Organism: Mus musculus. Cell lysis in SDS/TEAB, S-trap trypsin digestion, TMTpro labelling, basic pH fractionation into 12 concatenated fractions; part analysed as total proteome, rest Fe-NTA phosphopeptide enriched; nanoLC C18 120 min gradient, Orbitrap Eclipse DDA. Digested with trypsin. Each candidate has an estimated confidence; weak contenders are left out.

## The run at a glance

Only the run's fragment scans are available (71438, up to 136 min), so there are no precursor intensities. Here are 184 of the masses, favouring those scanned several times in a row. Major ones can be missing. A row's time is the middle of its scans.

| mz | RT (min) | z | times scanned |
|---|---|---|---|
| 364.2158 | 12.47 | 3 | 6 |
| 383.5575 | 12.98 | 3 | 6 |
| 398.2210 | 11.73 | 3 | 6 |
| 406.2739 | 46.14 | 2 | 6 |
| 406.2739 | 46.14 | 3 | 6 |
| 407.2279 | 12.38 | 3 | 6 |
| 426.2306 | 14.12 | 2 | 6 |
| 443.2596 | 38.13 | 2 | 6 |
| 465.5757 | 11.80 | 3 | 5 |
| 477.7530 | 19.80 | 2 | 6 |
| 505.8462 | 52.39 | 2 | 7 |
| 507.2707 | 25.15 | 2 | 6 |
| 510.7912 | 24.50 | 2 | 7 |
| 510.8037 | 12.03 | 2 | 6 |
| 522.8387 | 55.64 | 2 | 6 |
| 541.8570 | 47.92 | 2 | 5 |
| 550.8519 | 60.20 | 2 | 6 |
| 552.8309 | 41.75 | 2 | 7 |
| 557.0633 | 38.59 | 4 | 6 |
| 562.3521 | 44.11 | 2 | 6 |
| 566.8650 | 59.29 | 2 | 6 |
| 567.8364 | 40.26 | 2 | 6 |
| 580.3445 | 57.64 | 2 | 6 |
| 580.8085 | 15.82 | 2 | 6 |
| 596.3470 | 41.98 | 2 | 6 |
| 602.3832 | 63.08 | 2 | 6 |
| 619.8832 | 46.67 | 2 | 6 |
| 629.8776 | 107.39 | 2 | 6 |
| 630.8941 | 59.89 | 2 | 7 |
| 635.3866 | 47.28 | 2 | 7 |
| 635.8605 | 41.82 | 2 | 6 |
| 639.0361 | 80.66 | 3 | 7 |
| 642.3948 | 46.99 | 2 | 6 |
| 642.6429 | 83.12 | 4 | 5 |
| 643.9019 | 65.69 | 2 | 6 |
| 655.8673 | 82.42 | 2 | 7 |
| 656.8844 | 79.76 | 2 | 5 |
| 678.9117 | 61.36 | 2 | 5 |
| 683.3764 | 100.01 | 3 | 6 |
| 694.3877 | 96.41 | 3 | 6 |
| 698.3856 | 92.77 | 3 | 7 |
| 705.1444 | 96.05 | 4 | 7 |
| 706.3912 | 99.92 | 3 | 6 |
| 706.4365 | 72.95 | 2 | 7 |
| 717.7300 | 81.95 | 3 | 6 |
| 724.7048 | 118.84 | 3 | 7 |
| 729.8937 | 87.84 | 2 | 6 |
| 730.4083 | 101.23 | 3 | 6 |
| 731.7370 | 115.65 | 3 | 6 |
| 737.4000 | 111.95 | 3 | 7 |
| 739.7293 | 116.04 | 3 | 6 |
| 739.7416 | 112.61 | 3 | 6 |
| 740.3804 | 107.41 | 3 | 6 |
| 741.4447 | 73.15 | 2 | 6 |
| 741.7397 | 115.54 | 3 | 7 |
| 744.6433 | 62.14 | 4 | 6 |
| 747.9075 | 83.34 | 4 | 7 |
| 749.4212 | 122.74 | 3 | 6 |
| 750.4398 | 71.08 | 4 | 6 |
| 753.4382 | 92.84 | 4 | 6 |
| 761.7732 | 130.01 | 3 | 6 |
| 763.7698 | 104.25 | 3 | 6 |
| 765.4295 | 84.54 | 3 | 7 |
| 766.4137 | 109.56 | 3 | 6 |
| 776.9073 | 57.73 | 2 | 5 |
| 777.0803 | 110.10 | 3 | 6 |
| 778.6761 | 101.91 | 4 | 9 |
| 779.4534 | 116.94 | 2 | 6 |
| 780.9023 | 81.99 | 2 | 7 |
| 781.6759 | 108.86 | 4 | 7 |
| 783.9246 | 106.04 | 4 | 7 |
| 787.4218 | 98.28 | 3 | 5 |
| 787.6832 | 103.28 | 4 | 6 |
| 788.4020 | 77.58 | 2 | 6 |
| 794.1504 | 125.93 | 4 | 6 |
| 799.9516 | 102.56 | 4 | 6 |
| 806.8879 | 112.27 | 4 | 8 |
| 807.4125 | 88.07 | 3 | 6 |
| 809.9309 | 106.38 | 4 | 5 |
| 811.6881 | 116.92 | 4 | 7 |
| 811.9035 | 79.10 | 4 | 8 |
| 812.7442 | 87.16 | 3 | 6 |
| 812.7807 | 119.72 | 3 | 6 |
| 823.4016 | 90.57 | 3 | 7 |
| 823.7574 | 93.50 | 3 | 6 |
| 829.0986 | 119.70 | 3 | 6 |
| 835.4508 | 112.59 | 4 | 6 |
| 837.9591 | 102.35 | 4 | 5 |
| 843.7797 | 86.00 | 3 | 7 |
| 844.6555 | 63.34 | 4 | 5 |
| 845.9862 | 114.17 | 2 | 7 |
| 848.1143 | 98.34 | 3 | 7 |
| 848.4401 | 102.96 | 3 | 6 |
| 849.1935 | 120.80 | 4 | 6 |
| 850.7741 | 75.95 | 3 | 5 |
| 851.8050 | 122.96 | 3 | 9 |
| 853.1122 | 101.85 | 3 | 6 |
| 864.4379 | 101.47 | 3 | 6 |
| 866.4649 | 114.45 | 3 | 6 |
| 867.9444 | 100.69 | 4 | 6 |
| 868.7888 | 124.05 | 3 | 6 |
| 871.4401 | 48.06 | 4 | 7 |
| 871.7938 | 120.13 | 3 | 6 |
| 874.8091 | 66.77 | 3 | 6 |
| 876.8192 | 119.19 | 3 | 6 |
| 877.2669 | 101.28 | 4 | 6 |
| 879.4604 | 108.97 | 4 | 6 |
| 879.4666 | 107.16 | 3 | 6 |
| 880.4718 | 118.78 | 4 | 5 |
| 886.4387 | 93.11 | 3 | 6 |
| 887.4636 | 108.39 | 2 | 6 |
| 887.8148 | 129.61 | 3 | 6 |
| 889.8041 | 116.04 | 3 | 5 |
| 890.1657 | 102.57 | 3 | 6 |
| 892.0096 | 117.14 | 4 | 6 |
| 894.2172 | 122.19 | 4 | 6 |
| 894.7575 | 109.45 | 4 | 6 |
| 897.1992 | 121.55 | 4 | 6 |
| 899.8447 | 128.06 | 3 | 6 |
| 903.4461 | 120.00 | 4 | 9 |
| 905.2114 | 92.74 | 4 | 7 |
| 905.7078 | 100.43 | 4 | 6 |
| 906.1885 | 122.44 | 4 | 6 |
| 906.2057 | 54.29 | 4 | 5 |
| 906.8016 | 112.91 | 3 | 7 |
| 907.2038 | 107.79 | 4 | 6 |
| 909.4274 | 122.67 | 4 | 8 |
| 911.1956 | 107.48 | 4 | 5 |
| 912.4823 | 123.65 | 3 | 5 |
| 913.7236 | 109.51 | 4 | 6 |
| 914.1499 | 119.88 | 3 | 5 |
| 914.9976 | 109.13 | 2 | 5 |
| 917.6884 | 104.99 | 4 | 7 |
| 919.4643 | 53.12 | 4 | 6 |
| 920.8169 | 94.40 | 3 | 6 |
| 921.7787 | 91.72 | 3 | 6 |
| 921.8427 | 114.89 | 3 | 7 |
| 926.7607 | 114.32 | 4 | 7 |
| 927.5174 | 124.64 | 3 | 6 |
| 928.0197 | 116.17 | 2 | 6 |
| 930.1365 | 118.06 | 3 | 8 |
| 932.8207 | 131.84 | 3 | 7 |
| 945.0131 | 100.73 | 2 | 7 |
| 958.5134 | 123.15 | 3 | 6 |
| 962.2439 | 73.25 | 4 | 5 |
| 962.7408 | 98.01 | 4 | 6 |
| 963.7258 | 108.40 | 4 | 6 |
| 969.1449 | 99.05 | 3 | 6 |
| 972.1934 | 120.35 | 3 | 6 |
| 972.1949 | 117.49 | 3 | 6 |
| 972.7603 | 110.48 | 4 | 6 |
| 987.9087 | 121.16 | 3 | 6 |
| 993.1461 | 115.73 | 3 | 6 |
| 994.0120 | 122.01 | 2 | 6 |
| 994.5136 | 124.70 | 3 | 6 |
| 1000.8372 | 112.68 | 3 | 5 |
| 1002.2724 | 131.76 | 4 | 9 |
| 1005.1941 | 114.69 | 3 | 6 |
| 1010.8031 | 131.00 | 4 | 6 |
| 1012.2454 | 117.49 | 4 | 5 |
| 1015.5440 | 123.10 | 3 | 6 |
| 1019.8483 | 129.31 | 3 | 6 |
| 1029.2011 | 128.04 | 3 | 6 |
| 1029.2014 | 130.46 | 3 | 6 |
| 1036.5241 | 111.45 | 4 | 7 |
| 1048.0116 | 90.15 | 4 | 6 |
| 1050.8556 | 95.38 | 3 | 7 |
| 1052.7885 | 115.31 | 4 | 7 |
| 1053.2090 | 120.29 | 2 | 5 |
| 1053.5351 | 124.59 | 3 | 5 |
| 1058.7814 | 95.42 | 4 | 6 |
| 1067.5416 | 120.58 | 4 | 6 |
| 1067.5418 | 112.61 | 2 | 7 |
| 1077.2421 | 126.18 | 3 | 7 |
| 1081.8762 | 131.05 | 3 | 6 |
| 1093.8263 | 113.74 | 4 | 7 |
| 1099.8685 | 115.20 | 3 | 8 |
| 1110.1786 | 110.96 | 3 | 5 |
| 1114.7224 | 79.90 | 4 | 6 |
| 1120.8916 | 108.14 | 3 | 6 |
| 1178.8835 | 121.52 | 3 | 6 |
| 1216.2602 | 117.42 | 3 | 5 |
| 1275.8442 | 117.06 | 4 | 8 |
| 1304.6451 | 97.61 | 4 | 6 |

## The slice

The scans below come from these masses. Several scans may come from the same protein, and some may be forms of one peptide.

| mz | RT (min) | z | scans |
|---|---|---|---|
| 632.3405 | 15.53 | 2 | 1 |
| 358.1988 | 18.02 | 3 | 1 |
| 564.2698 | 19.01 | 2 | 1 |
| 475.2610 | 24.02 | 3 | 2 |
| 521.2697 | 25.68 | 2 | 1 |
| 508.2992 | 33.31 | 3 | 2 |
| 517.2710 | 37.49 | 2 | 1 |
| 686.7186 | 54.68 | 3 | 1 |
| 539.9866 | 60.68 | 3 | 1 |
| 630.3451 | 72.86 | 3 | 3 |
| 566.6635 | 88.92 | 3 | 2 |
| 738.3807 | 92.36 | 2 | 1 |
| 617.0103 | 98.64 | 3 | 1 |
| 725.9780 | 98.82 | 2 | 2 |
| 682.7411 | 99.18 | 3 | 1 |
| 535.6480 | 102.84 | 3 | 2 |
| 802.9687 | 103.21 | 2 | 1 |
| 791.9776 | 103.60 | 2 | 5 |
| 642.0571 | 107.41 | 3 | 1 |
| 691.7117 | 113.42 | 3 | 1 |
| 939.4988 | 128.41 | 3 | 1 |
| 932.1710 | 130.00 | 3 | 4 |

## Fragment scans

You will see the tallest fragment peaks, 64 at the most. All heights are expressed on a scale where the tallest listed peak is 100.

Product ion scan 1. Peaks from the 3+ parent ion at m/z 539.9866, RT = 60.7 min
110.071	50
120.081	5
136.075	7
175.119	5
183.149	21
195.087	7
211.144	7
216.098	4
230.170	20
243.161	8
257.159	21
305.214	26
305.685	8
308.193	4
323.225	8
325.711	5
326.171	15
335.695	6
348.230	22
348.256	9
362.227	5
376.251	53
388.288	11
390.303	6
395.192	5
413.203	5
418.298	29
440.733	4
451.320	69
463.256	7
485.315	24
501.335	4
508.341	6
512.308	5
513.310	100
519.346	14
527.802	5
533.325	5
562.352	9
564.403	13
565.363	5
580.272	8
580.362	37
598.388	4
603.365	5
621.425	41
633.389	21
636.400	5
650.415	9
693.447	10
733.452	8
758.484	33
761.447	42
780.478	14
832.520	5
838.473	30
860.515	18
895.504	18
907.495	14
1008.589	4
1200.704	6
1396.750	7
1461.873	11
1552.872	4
Marked peaks: 451.32 y1 +K[TMTpro]; 580.36 y2 +E; 693.45 y3 +L; 780.48 y4 +S; 895.50 y5 +D; 1008.59 y6 +L; 376.25 b1 +[TMTpro]-A; 513.31 b2 +H; 257.16 b2++; 305.69 b3++ +P; 362.23 b4++ +L; 838.47 b5 +D; 463.26 b6++ +S; 562.35 y2-H2O; 907.50 b6-H2O; 348.26 a1; 485.32 a2; 183.15 internal PL-CO; 211.14 internal PL; 326.17 internal PLD; 413.20 internal PLDS; 110.07 imm(H); 305.21 intact tag
Interpretation: [TMTpro]-AHPLDSLEK[TMTpro] (firm, 99%)
Probably co-isolated: [TMTpro]-ITNQVHGLK[TMTpro] (3+, m/z 540.00): 519.35 b2; 564.40 y2; 621.43 y3; 633.39 b3; 758.48 y4; 761.45 b4; 860.52 b5; 1200.70 y8

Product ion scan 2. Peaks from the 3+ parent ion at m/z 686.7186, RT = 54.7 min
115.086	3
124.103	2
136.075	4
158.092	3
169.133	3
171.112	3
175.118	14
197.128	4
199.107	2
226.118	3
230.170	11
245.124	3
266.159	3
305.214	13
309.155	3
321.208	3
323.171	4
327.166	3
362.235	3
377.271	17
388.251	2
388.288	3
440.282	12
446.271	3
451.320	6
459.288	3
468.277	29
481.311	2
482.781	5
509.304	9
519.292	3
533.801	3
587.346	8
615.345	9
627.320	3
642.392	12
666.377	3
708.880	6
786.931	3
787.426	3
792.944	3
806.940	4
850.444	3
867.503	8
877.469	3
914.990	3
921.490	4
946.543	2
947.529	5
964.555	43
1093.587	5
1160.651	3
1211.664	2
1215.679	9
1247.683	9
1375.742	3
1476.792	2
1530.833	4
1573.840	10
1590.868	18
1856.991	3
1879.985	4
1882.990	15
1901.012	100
Marked peaks: 175.12 y1 +R; 446.27 y4 +LAS; 642.39 y6 +PV; 867.50 y8 +PQ; 964.56 y9 +P; 482.78 y9++; 1590.87 y15; 468.28 b1 +[TMTpro]-Y; 666.38 b3 +PT; 708.88 b10++; 806.94 b12++ +PV; 158.09 y1-NH3; 245.12 y2-NH3; 946.54 y9-H2O; 947.53 y9-NH3; 1160.65 y11-NH3; 1247.68 y12-NH3; 1375.74 y13-NH3; 1476.79 y14-NH3; 1573.84 y15-NH3; 786.93 y15-H2O++; 787.43 y15-NH3++; 440.28 a1; 169.13 internal PV-CO; 171.11 internal PT-CO; 197.13 internal PV; 199.11 internal PT; 226.12 internal PQ; 309.16 internal PTQ-H2O; 323.17 internal PPQ; 327.17 internal PTQ; 519.29 internal PPQPV; 627.32 internal PTQSGR; 136.08 imm(Y); 305.21 intact tag
Interpretation: [TMTpro]-YPTQSGRPPQPVLASR (good, 90%)

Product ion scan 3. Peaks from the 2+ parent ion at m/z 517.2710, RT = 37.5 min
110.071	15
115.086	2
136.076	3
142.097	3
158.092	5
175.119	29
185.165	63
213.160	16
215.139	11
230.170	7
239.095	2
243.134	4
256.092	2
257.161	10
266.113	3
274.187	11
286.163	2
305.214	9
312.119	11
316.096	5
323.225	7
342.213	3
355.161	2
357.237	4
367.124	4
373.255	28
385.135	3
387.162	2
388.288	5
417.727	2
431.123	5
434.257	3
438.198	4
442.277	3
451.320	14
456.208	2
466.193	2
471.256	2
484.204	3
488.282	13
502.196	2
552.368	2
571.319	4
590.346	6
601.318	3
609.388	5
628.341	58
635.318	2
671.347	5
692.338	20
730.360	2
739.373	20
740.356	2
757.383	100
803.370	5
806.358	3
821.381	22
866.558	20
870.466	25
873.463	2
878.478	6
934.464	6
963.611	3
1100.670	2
Marked peaks: no assignments
Interpretation: none found

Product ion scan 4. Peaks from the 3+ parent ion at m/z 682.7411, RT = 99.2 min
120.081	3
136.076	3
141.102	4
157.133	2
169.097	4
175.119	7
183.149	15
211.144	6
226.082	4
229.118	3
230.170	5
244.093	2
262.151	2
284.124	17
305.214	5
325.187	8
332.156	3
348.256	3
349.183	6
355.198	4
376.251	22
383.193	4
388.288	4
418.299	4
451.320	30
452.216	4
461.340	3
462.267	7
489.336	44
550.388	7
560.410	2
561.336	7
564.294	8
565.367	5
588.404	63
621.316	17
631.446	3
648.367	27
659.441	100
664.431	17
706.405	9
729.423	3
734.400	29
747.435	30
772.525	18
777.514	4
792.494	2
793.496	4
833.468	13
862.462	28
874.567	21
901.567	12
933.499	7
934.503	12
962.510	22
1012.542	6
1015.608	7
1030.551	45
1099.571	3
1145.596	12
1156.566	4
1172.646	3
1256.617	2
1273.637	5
Marked peaks: 451.32 y1 +K[TMTpro]; 550.39 y2 +V; 664.43 y3 +N; 777.51 y4 +L; 874.57 y5 +P; 564.29 b3 +[TMTpro]-SGD; 621.32 b4 +G; 734.40 b5 +I; 833.47 b6 +V; 962.51 b7 +E; 1172.65 b9 +PI; 706.41 a5; 325.19 internal PLN; 305.21 intact tag
Interpretation: [TMTpro]-SGDGIVEPIPLNVK[TMTpro] (firm, 99%)
Probably co-isolated: [TMTpro]-AIVAIENPADVSVISSR (3+, m/z 682.39): 175.12 y1; 262.15 y2; 349.18 y3; 462.27 y4; 489.34 b2; 561.34 y5; 588.40 b3; 648.37 y6; 659.44 b4; 747.44 y7; 772.53 b5; 862.46 y8; 901.57 b6; 933.50 y9; 1015.61 b7; 1030.55 y10; 1273.64 y12

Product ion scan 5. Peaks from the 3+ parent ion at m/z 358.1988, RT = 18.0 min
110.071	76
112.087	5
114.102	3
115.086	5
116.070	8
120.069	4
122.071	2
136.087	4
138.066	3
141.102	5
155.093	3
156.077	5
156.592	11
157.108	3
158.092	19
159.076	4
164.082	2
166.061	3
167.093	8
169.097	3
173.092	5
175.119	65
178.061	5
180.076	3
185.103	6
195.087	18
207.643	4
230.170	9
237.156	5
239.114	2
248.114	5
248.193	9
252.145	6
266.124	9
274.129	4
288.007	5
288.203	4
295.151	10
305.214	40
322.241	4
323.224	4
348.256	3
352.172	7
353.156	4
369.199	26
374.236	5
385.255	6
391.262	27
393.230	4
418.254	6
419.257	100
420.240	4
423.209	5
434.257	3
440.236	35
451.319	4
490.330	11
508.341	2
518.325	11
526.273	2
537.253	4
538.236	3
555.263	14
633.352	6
Marked peaks: 175.12 y1 +R; 156.59 y2++ +H; 369.20 y3 +G; 185.10 y3++; 440.24 y4 +A; 555.26 y5 +D; 419.26 b1 +[TMTpro]-N; 518.33 b2 +V; 633.35 b3 +D; 157.11 y1-H2O; 158.09 y1-NH3; 295.15 y2-NH3; 352.17 y3-NH3; 423.21 y4-NH3; 537.25 y5-H2O; 538.24 y5-NH3; 391.26 a1; 490.33 a2; 167.09 internal GH-CO; 195.09 internal GH; 266.12 internal AGH; 110.07 imm(H); 112.09 imm(R-NH3); 305.21 intact tag
Interpretation: [TMTpro]-NVDAGHR (firm, 99%)

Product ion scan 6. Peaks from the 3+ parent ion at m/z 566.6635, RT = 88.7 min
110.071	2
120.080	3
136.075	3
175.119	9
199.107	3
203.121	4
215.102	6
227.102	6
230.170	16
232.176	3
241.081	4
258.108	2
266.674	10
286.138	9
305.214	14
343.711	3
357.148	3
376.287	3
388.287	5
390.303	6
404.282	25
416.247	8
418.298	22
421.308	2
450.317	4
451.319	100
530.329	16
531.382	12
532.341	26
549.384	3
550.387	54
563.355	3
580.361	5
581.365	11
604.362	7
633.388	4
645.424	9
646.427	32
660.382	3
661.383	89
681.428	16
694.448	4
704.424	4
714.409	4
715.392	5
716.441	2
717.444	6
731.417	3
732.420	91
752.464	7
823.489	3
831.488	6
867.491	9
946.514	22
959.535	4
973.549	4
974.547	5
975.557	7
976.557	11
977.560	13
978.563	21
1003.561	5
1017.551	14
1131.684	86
Marked peaks: 451.32 y1 +K[TMTpro]; 550.39 y2 +V; 681.43 y3 +M; 752.46 y4 +A; 867.49 y5 +D; 404.28 b1 +[TMTpro]-V; 532.34 b2 +Q; 661.38 b3 +E; 732.42 b4 +A; 831.49 b5 +V; 946.51 b6 +D; 1017.55 b7 +A; 714.41 b4-H2O; 715.39 b4-NH3; 376.29 a1; 633.39 a3; 704.42 a4; 215.10 internal VD; 258.11 internal QE; 286.14 internal AVD; 305.21 intact tag
Interpretation: [TMTpro]-VQEAVDAMVK[TMTpro] (firm, 99%)

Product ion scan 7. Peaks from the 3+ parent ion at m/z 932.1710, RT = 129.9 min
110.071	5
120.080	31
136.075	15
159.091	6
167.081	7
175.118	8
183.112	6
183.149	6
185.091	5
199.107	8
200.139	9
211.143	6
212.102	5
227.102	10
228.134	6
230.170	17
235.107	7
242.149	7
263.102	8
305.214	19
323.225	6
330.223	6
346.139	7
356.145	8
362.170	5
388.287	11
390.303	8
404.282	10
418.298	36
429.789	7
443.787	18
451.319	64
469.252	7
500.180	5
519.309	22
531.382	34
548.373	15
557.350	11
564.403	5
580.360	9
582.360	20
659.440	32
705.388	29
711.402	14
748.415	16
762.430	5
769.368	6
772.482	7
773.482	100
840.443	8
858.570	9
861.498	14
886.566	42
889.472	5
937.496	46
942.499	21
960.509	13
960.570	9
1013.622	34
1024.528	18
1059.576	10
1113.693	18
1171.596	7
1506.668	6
Marked peaks: 451.32 y1 +K[TMTpro]; 582.36 y2 +M; 711.40 y3 +E; 840.44 y4 +E; 937.50 y5 +P; 469.25 y5++; 1024.53 y6 +S; 1171.60 y7 +F; 418.30 b1 +[TMTpro]-I; 531.38 b2 +L; 659.44 b3 +Q; 773.48 b4 +N; 886.57 b5 +I; 1113.69 b7 +QV; 390.30 a1; 858.57 a5; 167.08 internal SP-H2O; 185.09 internal SP; 199.11 internal PE-CO; 200.14 internal NI-CO; 227.10 internal PE; 228.13 internal NI; 235.11 internal FS; 242.15 internal LQ; 263.10 internal FD; 356.15 internal PEE; 362.17 internal VFD; 120.08 imm(F); 305.21 intact tag
Interpretation: [TMTpro]-ILQNIQVFDFTFSPEEMK[TMTpro] (firm, 99%)

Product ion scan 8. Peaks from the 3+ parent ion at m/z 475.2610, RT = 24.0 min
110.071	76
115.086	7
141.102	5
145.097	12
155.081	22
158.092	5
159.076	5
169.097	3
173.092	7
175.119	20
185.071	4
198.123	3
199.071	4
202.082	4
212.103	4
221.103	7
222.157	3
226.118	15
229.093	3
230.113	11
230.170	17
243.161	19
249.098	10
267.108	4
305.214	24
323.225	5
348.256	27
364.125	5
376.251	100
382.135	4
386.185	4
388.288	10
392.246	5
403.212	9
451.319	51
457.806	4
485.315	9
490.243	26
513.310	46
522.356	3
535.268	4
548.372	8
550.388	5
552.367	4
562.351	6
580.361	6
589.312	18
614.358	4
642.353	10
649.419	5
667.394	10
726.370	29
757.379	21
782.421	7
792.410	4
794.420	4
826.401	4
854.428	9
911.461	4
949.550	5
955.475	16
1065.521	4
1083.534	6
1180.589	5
Marked peaks: 451.32 y1 +K[TMTpro]; 580.36 y2 +E; 667.39 y3 +S; 782.42 y4 +D; 911.46 y5 +E; 376.25 b1 +[TMTpro]-A; 513.31 b2 +H; 642.35 b3 +E; 757.38 b4 +D; 562.35 y2-H2O; 826.40 b5-H2O; 348.26 a1; 485.32 a2; 614.36 a3; 249.10 internal HE-H2O; 267.11 internal HE; 364.13 internal HED-H2O; 382.14 internal HED; 110.07 imm(H); 305.21 intact tag
Interpretation: [TMTpro]-AHEDSEK[TMTpro] (firm, 99%)

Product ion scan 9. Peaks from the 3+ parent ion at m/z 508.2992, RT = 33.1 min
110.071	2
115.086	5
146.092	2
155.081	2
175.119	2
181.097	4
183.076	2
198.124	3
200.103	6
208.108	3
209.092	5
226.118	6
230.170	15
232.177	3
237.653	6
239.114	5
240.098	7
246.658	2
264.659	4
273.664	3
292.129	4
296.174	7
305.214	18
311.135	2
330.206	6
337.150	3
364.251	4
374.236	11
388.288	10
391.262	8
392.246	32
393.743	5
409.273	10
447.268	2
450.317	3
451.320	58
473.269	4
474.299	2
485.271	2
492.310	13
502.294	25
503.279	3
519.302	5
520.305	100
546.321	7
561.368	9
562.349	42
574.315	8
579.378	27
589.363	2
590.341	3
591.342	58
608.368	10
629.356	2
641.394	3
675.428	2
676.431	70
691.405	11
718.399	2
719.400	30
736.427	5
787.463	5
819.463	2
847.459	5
Marked peaks: 451.32 y1 +K[TMTpro]; 579.38 y2 +Q; 676.43 y3 +P; 502.29 y6++ +AQQ; 392.25 b1 +[TMTpro]-S; 520.31 b2 +Q; 591.34 b3 +A; 719.40 b4 +Q; 847.46 b5 +Q; 561.37 y2-H2O; 562.35 y2-NH3; 330.21 y3-NH3++; 787.46 y4-NH3; 503.28 b2-NH3; 574.32 b3-NH3; 364.25 a1; 492.31 a2; 691.41 a4; 819.46 a5; 198.12 internal QP-CO; 200.10 internal QA; 226.12 internal QP; 305.21 intact tag
Interpretation: [TMTpro]-SQAQQPQK[TMTpro] (firm, 99%)

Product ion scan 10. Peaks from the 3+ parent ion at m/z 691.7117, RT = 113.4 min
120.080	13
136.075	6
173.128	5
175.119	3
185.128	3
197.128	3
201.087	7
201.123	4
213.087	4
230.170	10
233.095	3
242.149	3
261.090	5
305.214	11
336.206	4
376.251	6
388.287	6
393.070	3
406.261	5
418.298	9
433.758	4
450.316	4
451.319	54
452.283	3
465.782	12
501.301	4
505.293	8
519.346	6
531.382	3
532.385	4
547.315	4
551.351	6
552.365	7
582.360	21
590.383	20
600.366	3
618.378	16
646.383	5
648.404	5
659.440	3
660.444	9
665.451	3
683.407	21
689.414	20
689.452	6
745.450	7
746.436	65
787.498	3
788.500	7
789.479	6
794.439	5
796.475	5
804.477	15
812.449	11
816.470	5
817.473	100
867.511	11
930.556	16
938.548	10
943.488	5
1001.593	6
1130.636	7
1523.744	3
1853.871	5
Marked peaks: 451.32 y1 +K[TMTpro]; 582.36 y2 +M; 683.41 y3 +T; 812.45 y4 +E; 943.49 y5 +M; 376.25 b1 +[TMTpro]-A; 505.29 b2 +E; 618.38 b3 +L; 689.41 b4 +A; 746.44 b5 +G; 817.47 b6 +A; 930.56 b7 +L; 1001.59 b8 +A; 1130.64 b9 +E; 794.44 y4-H2O; 600.37 b3-H2O; 590.38 a3; 789.48 a6; 185.13 internal LA; 201.09 internal AE; 233.10 internal TM; 242.15 internal LAG; 261.09 internal EM; 305.21 intact tag
Interpretation: [TMTpro]-AELAGALAEMETMK[TMTpro] (firm, 99%)

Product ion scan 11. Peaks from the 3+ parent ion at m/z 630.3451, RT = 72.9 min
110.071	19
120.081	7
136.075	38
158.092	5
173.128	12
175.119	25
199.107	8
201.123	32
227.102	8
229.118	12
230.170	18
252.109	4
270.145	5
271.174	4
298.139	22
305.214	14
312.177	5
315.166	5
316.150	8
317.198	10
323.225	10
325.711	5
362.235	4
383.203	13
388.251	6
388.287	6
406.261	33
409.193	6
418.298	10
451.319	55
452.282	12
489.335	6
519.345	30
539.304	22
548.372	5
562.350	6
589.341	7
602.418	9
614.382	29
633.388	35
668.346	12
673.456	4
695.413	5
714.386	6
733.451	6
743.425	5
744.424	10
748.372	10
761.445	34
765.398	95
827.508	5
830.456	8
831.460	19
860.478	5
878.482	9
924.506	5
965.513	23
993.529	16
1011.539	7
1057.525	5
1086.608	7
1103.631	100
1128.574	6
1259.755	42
Marked peaks: 175.12 y1 +R; 312.18 y2 +H; 539.30 y4 +IN; 668.35 y5 +E; 765.40 y6 +P; 383.20 y6++; 878.48 y7 +I; 965.51 y8 +S; 1128.57 y9 +Y; 406.26 b1 +[TMTpro]-T; 519.35 b2 +L; 633.39 b3 +N; 761.45 b4 +Q; 924.51 b5 +Y; 1011.54 b6 +S; 158.09 y1-NH3; 409.19 y3-NH3; 748.37 y6-NH3; 860.48 y7-H2O; 744.42 b4-NH3; 993.53 b6-H2O; 733.45 a4; 173.13 internal SI-CO; 199.11 internal PE-CO; 201.12 internal SI; 227.10 internal PE; 252.11 internal NH; 110.07 imm(H); 136.08 imm(Y); 305.21 intact tag
Interpretation: [TMTpro]-TLNQYSIPEINHR (firm, 99%)

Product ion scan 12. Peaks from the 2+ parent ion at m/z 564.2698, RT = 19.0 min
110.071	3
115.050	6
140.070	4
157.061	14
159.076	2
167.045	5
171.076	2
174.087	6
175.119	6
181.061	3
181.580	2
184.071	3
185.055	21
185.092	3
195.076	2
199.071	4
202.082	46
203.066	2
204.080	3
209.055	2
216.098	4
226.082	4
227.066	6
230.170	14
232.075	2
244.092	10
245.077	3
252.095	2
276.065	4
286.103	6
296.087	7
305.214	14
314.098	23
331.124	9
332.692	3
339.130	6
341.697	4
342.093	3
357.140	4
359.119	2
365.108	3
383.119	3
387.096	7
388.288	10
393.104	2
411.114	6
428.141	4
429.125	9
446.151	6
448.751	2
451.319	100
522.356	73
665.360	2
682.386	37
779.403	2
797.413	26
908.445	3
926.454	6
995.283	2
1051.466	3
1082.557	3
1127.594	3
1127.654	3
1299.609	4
Marked peaks: 451.32 y1 +K[TMTpro]; 522.36 y2 +A; 682.39 y3 +C[Carbamidomethyl]; 797.41 y4 +D; 926.45 y5 +E; 202.08 b2 +SN; 331.12 b3 +E; 446.15 b4 +D; 665.36 y3-NH3; 779.40 y4-H2O; 908.45 y5-H2O; 184.07 b2-H2O; 185.06 b2-NH3; 314.10 b3-NH3; 428.14 b4-H2O; 429.13 b4-NH3; 174.09 a2; 204.08 internal C[Carbamidomethyl]A-CO; 216.10 internal NE-CO; 226.08 internal NE-H2O; 227.07 internal ED-H2O; 232.08 internal C[Carbamidomethyl]A; 244.09 internal NE; 245.08 internal ED; 276.07 internal DC[Carbamidomethyl]; 359.12 internal NED; 305.21 intact tag
Interpretation: SNEDC[Carbamidomethyl]AK[TMTpro] (firm, 99%)

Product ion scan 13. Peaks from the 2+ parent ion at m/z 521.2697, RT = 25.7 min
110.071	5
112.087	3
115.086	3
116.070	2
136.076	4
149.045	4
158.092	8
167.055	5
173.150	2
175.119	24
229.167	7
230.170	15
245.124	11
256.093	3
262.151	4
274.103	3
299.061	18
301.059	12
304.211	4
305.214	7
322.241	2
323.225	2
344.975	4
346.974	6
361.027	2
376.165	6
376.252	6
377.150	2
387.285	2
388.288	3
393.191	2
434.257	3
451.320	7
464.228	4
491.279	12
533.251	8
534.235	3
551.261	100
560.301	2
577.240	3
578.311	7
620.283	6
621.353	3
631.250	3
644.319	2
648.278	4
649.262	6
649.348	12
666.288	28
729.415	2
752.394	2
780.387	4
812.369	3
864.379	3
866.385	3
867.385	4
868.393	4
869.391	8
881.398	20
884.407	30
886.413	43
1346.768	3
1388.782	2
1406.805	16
Marked peaks: 175.12 y1 +R; 262.15 y2 +S; 393.19 y3 +M; 464.23 y4 +A; 551.26 y5 +S; 666.29 y6 +N[Deamidated]; 376.25 b1 +[TMTpro]-A; 491.28 b2 +N[Deamidated]; 578.31 b3 +S; 649.35 b4 +A; 780.39 b5 +M; 158.09 y1-NH3; 245.12 y2-NH3; 376.17 y3-NH3; 533.25 y5-H2O; 534.24 y5-NH3; 648.28 y6-H2O; 649.26 y6-NH3; 560.30 b3-H2O; 621.35 a4; 752.39 a5; 256.09 internal N[Deamidated]SA-H2O; 274.10 internal N[Deamidated]SA; 377.15 internal SAMS; 112.09 imm(R-NH3); 305.21 intact tag
Interpretation: [TMTpro]-AN[Deamidated]SAMSR (firm, 99%)

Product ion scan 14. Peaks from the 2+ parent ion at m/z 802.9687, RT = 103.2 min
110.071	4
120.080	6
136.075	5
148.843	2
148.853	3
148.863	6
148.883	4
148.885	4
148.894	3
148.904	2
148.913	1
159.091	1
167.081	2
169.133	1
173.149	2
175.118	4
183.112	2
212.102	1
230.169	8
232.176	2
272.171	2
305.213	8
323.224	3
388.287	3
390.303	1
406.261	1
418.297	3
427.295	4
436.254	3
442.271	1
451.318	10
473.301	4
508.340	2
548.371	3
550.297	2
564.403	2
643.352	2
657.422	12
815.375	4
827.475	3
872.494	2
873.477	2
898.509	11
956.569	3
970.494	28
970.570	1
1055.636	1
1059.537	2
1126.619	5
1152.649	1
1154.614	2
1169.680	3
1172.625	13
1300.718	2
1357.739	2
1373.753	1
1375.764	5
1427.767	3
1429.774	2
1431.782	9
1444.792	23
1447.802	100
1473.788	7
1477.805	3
Marked peaks: 451.32 y1 +K[TMTpro]; 564.40 y2 +L; 956.57 y6; 1055.64 y7 +V; 1169.68 y8 +N; 436.25 b1 +[TMTpro]-M; 550.30 b2 +N; 970.49 b6; 1154.61 b8 +AL; 1152.65 y8-NH3; 1126.62 a8; 305.21 intact tag
Interpretation: [TMTpro]-MNVLADALK[TMTpro] with a sodium ion in place of a proton (+21.982 Da); the site is not settled (tentative, 40%)

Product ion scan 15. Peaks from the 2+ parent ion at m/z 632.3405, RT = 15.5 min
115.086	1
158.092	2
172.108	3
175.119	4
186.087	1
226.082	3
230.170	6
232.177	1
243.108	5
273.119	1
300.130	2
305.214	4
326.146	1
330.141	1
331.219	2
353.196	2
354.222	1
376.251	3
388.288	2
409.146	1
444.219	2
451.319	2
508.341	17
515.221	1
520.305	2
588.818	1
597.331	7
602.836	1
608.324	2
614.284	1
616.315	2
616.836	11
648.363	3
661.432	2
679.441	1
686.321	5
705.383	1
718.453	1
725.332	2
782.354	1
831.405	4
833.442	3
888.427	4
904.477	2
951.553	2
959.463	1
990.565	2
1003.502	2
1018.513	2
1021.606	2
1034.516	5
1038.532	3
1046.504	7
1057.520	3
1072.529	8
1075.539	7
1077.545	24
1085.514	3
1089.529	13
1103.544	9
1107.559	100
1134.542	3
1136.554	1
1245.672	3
Marked peaks: 175.12 y1 +R; 616.32 y6; 831.41 y8 +SQ; 888.43 y9 +G; 376.25 b1 +[TMTpro]-A; 520.31 b3 +GS; 648.36 b4 +Q; 705.38 b5 +G; 833.44 b6 +Q; 904.48 b7 +A; 158.09 y1-NH3; 1072.53 b9-NH3; 305.21 intact tag
Interpretation: [TMTpro]-AGSQGQAQGR (good, 90%)

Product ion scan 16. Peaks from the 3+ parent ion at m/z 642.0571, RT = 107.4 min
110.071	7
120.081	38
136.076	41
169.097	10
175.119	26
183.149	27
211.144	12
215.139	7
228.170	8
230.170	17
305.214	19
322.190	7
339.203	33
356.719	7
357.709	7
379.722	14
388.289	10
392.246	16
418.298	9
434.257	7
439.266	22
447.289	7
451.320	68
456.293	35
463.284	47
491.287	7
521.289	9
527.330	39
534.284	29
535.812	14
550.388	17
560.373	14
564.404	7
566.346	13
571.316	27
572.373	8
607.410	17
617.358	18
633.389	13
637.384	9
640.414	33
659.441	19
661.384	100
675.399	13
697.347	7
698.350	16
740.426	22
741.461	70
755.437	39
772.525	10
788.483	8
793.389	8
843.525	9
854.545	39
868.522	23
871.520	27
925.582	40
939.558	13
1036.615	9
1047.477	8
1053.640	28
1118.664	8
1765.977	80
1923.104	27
Marked peaks: 175.12 y1 +R; 456.29 y4 +PAI; 527.33 y5 +A; 640.41 y6 +L; 741.46 y7 +T; 854.55 y8 +L; 925.58 y9 +A; 1053.64 y10 +Q; 392.25 b1 +[TMTpro]-S; 463.28 b2 +A; 661.38 b4 +PT; 871.52 b6 +PI; 439.27 y4-NH3; 1036.62 y10-NH3; 740.43 b5-H2O; 633.39 a4; 843.53 a6; 339.20 internal PIQ; 305.21 intact tag
Interpretation: [TMTpro]-SAPTPIQALTLAPAIR (firm, 99%)

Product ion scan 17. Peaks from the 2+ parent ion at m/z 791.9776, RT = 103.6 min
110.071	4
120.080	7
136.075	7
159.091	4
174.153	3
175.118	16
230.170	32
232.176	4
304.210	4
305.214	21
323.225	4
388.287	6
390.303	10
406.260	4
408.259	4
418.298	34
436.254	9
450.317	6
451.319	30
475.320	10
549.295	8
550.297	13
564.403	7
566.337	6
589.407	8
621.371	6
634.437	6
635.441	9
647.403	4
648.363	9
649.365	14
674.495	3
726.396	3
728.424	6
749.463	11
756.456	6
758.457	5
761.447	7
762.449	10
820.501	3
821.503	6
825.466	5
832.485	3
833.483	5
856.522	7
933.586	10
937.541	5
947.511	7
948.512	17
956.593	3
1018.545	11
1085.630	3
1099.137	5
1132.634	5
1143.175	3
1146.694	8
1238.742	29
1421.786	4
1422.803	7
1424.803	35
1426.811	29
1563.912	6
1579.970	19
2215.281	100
Marked peaks: 451.32 y1 +K[TMTpro]; 564.40 y2 +L; 635.44 y3 +A; 821.50 y5 +AD; 436.25 b1 +[TMTpro]-M; 550.30 b2 +N; 649.37 b3 +V; 762.45 b4 +L; 833.48 b5 +A; 948.51 b6 +D; 1132.63 b8 +AL; 408.26 a1; 621.37 a3; 305.21 intact tag
Interpretation: [TMTpro]-MNVLADALK[TMTpro] (firm, 99%)

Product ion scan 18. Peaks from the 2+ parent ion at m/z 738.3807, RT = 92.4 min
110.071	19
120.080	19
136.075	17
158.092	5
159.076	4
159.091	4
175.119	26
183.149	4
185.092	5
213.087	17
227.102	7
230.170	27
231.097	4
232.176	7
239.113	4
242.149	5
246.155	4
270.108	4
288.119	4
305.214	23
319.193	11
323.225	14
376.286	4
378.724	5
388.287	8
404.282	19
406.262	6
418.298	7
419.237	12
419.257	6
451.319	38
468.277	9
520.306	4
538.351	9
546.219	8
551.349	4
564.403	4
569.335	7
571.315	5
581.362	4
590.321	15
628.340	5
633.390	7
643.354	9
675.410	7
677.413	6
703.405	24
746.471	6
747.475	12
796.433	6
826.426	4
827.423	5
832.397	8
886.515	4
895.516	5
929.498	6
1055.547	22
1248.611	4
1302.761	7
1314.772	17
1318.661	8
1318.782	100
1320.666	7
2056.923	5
Marked peaks: no assignments
Interpretation: none found

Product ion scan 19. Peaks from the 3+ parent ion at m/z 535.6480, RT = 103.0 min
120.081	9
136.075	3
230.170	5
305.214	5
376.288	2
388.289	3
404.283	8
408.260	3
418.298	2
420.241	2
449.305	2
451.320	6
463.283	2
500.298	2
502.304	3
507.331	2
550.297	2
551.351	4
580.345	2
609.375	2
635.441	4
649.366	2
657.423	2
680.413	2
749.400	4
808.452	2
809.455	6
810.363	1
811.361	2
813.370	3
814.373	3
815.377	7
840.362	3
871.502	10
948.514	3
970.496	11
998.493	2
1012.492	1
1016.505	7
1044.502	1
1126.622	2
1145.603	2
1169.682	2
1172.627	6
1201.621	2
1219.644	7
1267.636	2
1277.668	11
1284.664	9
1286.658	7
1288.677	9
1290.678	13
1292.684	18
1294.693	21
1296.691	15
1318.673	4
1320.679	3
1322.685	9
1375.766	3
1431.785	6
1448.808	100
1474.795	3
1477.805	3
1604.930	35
Marked peaks: 451.32 y1 +K[TMTpro]; 635.44 y3 +AL; 1169.68 y8; 550.30 b2 +[TMTpro]-MN; 649.37 b3 +V; 970.50 b6 +LAD[Cation:Na]; 408.26 a1; 1604.93 parent; 305.21 intact tag
Interpretation: [TMTpro]-MNVLADALK[TMTpro] plus a sodium ion in place of a proton (+21.982 Da), site not determined (tentative, 40%)

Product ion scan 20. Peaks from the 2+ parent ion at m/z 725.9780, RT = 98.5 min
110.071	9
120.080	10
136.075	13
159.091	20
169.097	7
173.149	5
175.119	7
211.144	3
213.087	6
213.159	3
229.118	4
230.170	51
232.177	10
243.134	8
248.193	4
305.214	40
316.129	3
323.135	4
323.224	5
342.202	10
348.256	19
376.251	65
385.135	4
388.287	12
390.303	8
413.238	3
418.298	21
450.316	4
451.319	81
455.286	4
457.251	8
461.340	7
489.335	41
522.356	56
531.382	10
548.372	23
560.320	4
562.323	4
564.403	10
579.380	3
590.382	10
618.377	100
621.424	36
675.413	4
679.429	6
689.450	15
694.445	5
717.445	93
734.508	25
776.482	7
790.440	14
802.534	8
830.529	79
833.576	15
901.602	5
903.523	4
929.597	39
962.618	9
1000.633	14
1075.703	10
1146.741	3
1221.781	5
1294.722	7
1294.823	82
Marked peaks: 451.32 y1 +K[TMTpro]; 522.36 y2 +A; 621.42 y3 +V; 734.51 y4 +L; 833.58 y5 +V; 962.62 y6 +E; 1075.70 y7 +L; 376.25 b1 +[TMTpro]-A; 489.34 b2 +L; 618.38 b3 +E; 717.45 b4 +V; 830.53 b5 +L; 929.60 b6 +V; 1000.63 b7 +A; 348.26 a1; 461.34 a2; 590.38 a3; 689.45 a4; 802.53 a5; 901.60 a6; 213.16 internal VL; 229.12 internal EV; 243.13 internal LE; 342.20 internal LEV; 455.29 internal LEVL; 305.21 intact tag
Interpretation: [TMTpro]-ALEVLVAK[TMTpro] (firm, 99%)

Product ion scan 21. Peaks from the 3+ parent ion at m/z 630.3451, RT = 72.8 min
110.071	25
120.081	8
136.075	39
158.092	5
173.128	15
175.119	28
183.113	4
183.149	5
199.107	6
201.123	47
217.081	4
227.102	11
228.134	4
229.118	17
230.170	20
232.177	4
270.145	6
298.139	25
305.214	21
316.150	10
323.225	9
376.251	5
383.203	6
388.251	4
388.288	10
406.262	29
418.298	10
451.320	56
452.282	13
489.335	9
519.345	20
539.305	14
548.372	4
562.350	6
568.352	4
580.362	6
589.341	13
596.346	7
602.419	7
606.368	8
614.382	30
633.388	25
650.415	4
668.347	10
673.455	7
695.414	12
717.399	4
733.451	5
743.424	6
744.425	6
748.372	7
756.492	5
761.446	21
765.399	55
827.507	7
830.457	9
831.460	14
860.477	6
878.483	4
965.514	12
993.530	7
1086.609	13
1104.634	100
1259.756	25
The same precursor as scan 11 and at about the same time. Recurring here: that scan's b4, y1, y4, y5, y6, y6++, y7 and y8.
Marked peaks: 175.12 y1 +R; 539.31 y4 +INH; 668.35 y5 +E; 765.40 y6 +P; 383.20 y6++; 878.48 y7 +I; 965.51 y8 +S; 406.26 b1 +[TMTpro]-T; 519.35 b2 +L; 633.39 b3 +N; 761.45 b4 +Q; 158.09 y1-NH3; 748.37 y6-NH3; 860.48 y7-H2O; 744.43 b4-NH3; 993.53 b6-H2O; 733.45 a4; 110.07 imm(H); 136.08 imm(Y); 305.21 intact tag
Interpretation: [TMTpro]-TLNQYSIPEINHR (firm, 99%)

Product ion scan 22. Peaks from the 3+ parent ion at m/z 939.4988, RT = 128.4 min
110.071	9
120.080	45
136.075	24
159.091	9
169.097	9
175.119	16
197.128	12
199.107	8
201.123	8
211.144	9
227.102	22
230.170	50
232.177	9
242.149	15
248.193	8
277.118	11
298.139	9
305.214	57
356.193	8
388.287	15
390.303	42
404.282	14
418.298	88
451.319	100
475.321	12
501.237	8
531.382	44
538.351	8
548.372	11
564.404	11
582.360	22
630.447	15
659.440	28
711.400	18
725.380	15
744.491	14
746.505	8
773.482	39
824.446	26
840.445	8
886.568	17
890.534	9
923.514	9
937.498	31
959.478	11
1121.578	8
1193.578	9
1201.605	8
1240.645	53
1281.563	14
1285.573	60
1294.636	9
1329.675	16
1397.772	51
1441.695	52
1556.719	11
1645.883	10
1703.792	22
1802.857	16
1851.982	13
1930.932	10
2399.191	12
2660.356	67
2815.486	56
Against scan 7, the neutral mass is about 21.98 Da heavier. Recurring here: that scan's b3, b4, b5, y1, y2, y3, y4 and y5.
Marked peaks: 451.32 y1 +K[TMTpro]; 582.36 y2 +M; 711.40 y3 +E; 840.45 y4 +E; 937.50 y5 +P; 1556.72 y10; 1703.79 y11 +F; 1802.86 y12 +V; 1930.93 y13 +Q; 2399.19 y17; 418.30 b1 +[TMTpro]-I; 531.38 b2 +L; 659.44 b3 +Q; 773.48 b4 +N; 886.57 b5 +I; 1397.77 b9; 1645.88 b11 +FT; 390.30 a1; 199.11 internal PE-CO; 227.10 internal PE; 242.15 internal LQ; 356.19 internal LQN; 120.08 imm(F); 305.21 intact tag
Interpretation: [TMTpro]-ILQNIQVFDFTFSPEEMK[TMTpro] with a sodium ion in place of a proton (+21.982 Da); the site is not settled (good, 90%)

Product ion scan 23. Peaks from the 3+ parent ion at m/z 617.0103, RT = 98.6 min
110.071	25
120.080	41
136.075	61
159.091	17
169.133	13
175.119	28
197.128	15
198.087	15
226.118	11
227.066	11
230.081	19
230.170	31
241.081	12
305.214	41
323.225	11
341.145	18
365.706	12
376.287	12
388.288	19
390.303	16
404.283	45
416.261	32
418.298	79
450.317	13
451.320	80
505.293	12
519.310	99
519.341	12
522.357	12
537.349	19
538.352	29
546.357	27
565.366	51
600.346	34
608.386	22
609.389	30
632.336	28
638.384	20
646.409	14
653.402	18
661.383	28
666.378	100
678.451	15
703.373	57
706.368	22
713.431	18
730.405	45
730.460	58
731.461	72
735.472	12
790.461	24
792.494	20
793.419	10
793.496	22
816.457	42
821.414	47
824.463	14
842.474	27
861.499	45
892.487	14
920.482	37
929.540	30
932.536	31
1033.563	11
Marked peaks: 175.12 y1 +R; 416.26 y4 +VAA; 632.34 y6 +TD; 703.37 y7 +A; 816.46 y8 +L; 929.54 y9 +L; 418.30 b1 +[TMTpro]-L; 546.36 b2 +Q; 661.38 b3 +D; 821.41 b4 +C[Carbamidomethyl]; 920.48 b5 +V; 1033.56 b6 +L; 390.30 a1; 793.42 a4; 892.49 a5; 305.21 intact tag
Interpretation: [TMTpro]-LQDC[Carbamidomethyl]VLLATDVAAR (firm, 99%)

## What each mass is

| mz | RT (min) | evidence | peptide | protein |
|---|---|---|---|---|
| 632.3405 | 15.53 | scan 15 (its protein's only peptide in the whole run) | [TMTpro]-AGSQGQAQGR | Flg, a contaminant (rests on one peptide) |
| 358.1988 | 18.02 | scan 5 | [TMTpro]-NVDAGHR | Phb1 |
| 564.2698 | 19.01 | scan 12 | SNEDC[Carbamidomethyl]AK[TMTpro] | Rabep2 |
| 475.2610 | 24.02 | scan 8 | [TMTpro]-AHEDSEK[TMTpro] | Rabep2 |
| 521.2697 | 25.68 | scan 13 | [TMTpro]-AN[Deamidated]SAMSR | Chst11 |
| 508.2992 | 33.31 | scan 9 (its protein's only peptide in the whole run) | [TMTpro]-SQAQQPQK[TMTpro] | Lsm12 (rests on one peptide) |
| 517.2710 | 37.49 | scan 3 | no label | - |
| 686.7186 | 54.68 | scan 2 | [TMTpro]-YPTQSGRPPQPVLASR | Ddx24 |
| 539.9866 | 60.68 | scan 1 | [TMTpro]-AHPLDSLEK[TMTpro] | Rabep2 |
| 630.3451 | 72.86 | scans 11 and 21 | [TMTpro]-TLNQYSIPEINHR | Chst11 |
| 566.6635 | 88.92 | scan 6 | [TMTpro]-VQEAVDAMVK[TMTpro] | Fam136a |
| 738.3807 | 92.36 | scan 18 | no label | - |
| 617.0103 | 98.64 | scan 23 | [TMTpro]-LQDC[Carbamidomethyl]VLLATDVAAR | Ddx24 |
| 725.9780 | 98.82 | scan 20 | [TMTpro]-ALEVLVAK[TMTpro] | Akr1a1 |
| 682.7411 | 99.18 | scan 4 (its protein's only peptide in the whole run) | [TMTpro]-SGDGIVEPIPLNVK[TMTpro] | Gpatch11 (rests on one peptide) |
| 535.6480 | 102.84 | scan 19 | [TMTpro]-MNVLADALK[TMTpro] and a sodium ion in place of a proton (+21.982 Da), position not fixed by the fragments (only a guess) | Rps15a, if the peptide is right |
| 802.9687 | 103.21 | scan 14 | [TMTpro]-MNVLADALK[TMTpro] + a sodium ion in place of a proton (+21.982 Da) (site open) (only a guess) | Rps15a, if the peptide is right |
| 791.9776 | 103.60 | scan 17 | [TMTpro]-MNVLADALK[TMTpro] | Rps15a |
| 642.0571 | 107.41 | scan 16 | [TMTpro]-SAPTPIQALTLAPAIR | Ddx24 |
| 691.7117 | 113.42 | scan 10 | [TMTpro]-AELAGALAEMETMK[TMTpro] | Rabep2 |
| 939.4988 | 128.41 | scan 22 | [TMTpro]-ILQNIQVFDFTFSPEEMK[TMTpro] with a sodium ion in place of a proton (+21.982 Da) (unlocalised) | Akr1a1 |
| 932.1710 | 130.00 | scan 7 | [TMTpro]-ILQNIQVFDFTFSPEEMK[TMTpro] | Akr1a1 |

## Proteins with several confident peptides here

- Scans 1, 8, 10 and 12: 4 peptides of Rab GTPase-binding effector protein 2 (Rabep2, Q91WG2). These scans cover residues 32-45, 119-127, 132-138 and 308-314 of its 554 residues.
- Scans 2, 16 and 23: 3 peptides of ATP-dependent RNA helicase DDX24 (Ddx24, Q9ESV0). These scans cover residues 214-229, 636-649 and 809-824 of its 857 residues.
- Scans 7, 20 and 22: 2 peptides of Aldo-keto reductase family 1 member A1 (Akr1a1, Q9JII6). These scans cover residues 146-153 and 270-287 of its 325 residues.
- Scans 11, 13 and 21: 2 peptides of Carbohydrate sulfotransferase 11 (Chst11, Q9JME2). These scans cover residues 91-97 and 163-175 of its 352 residues.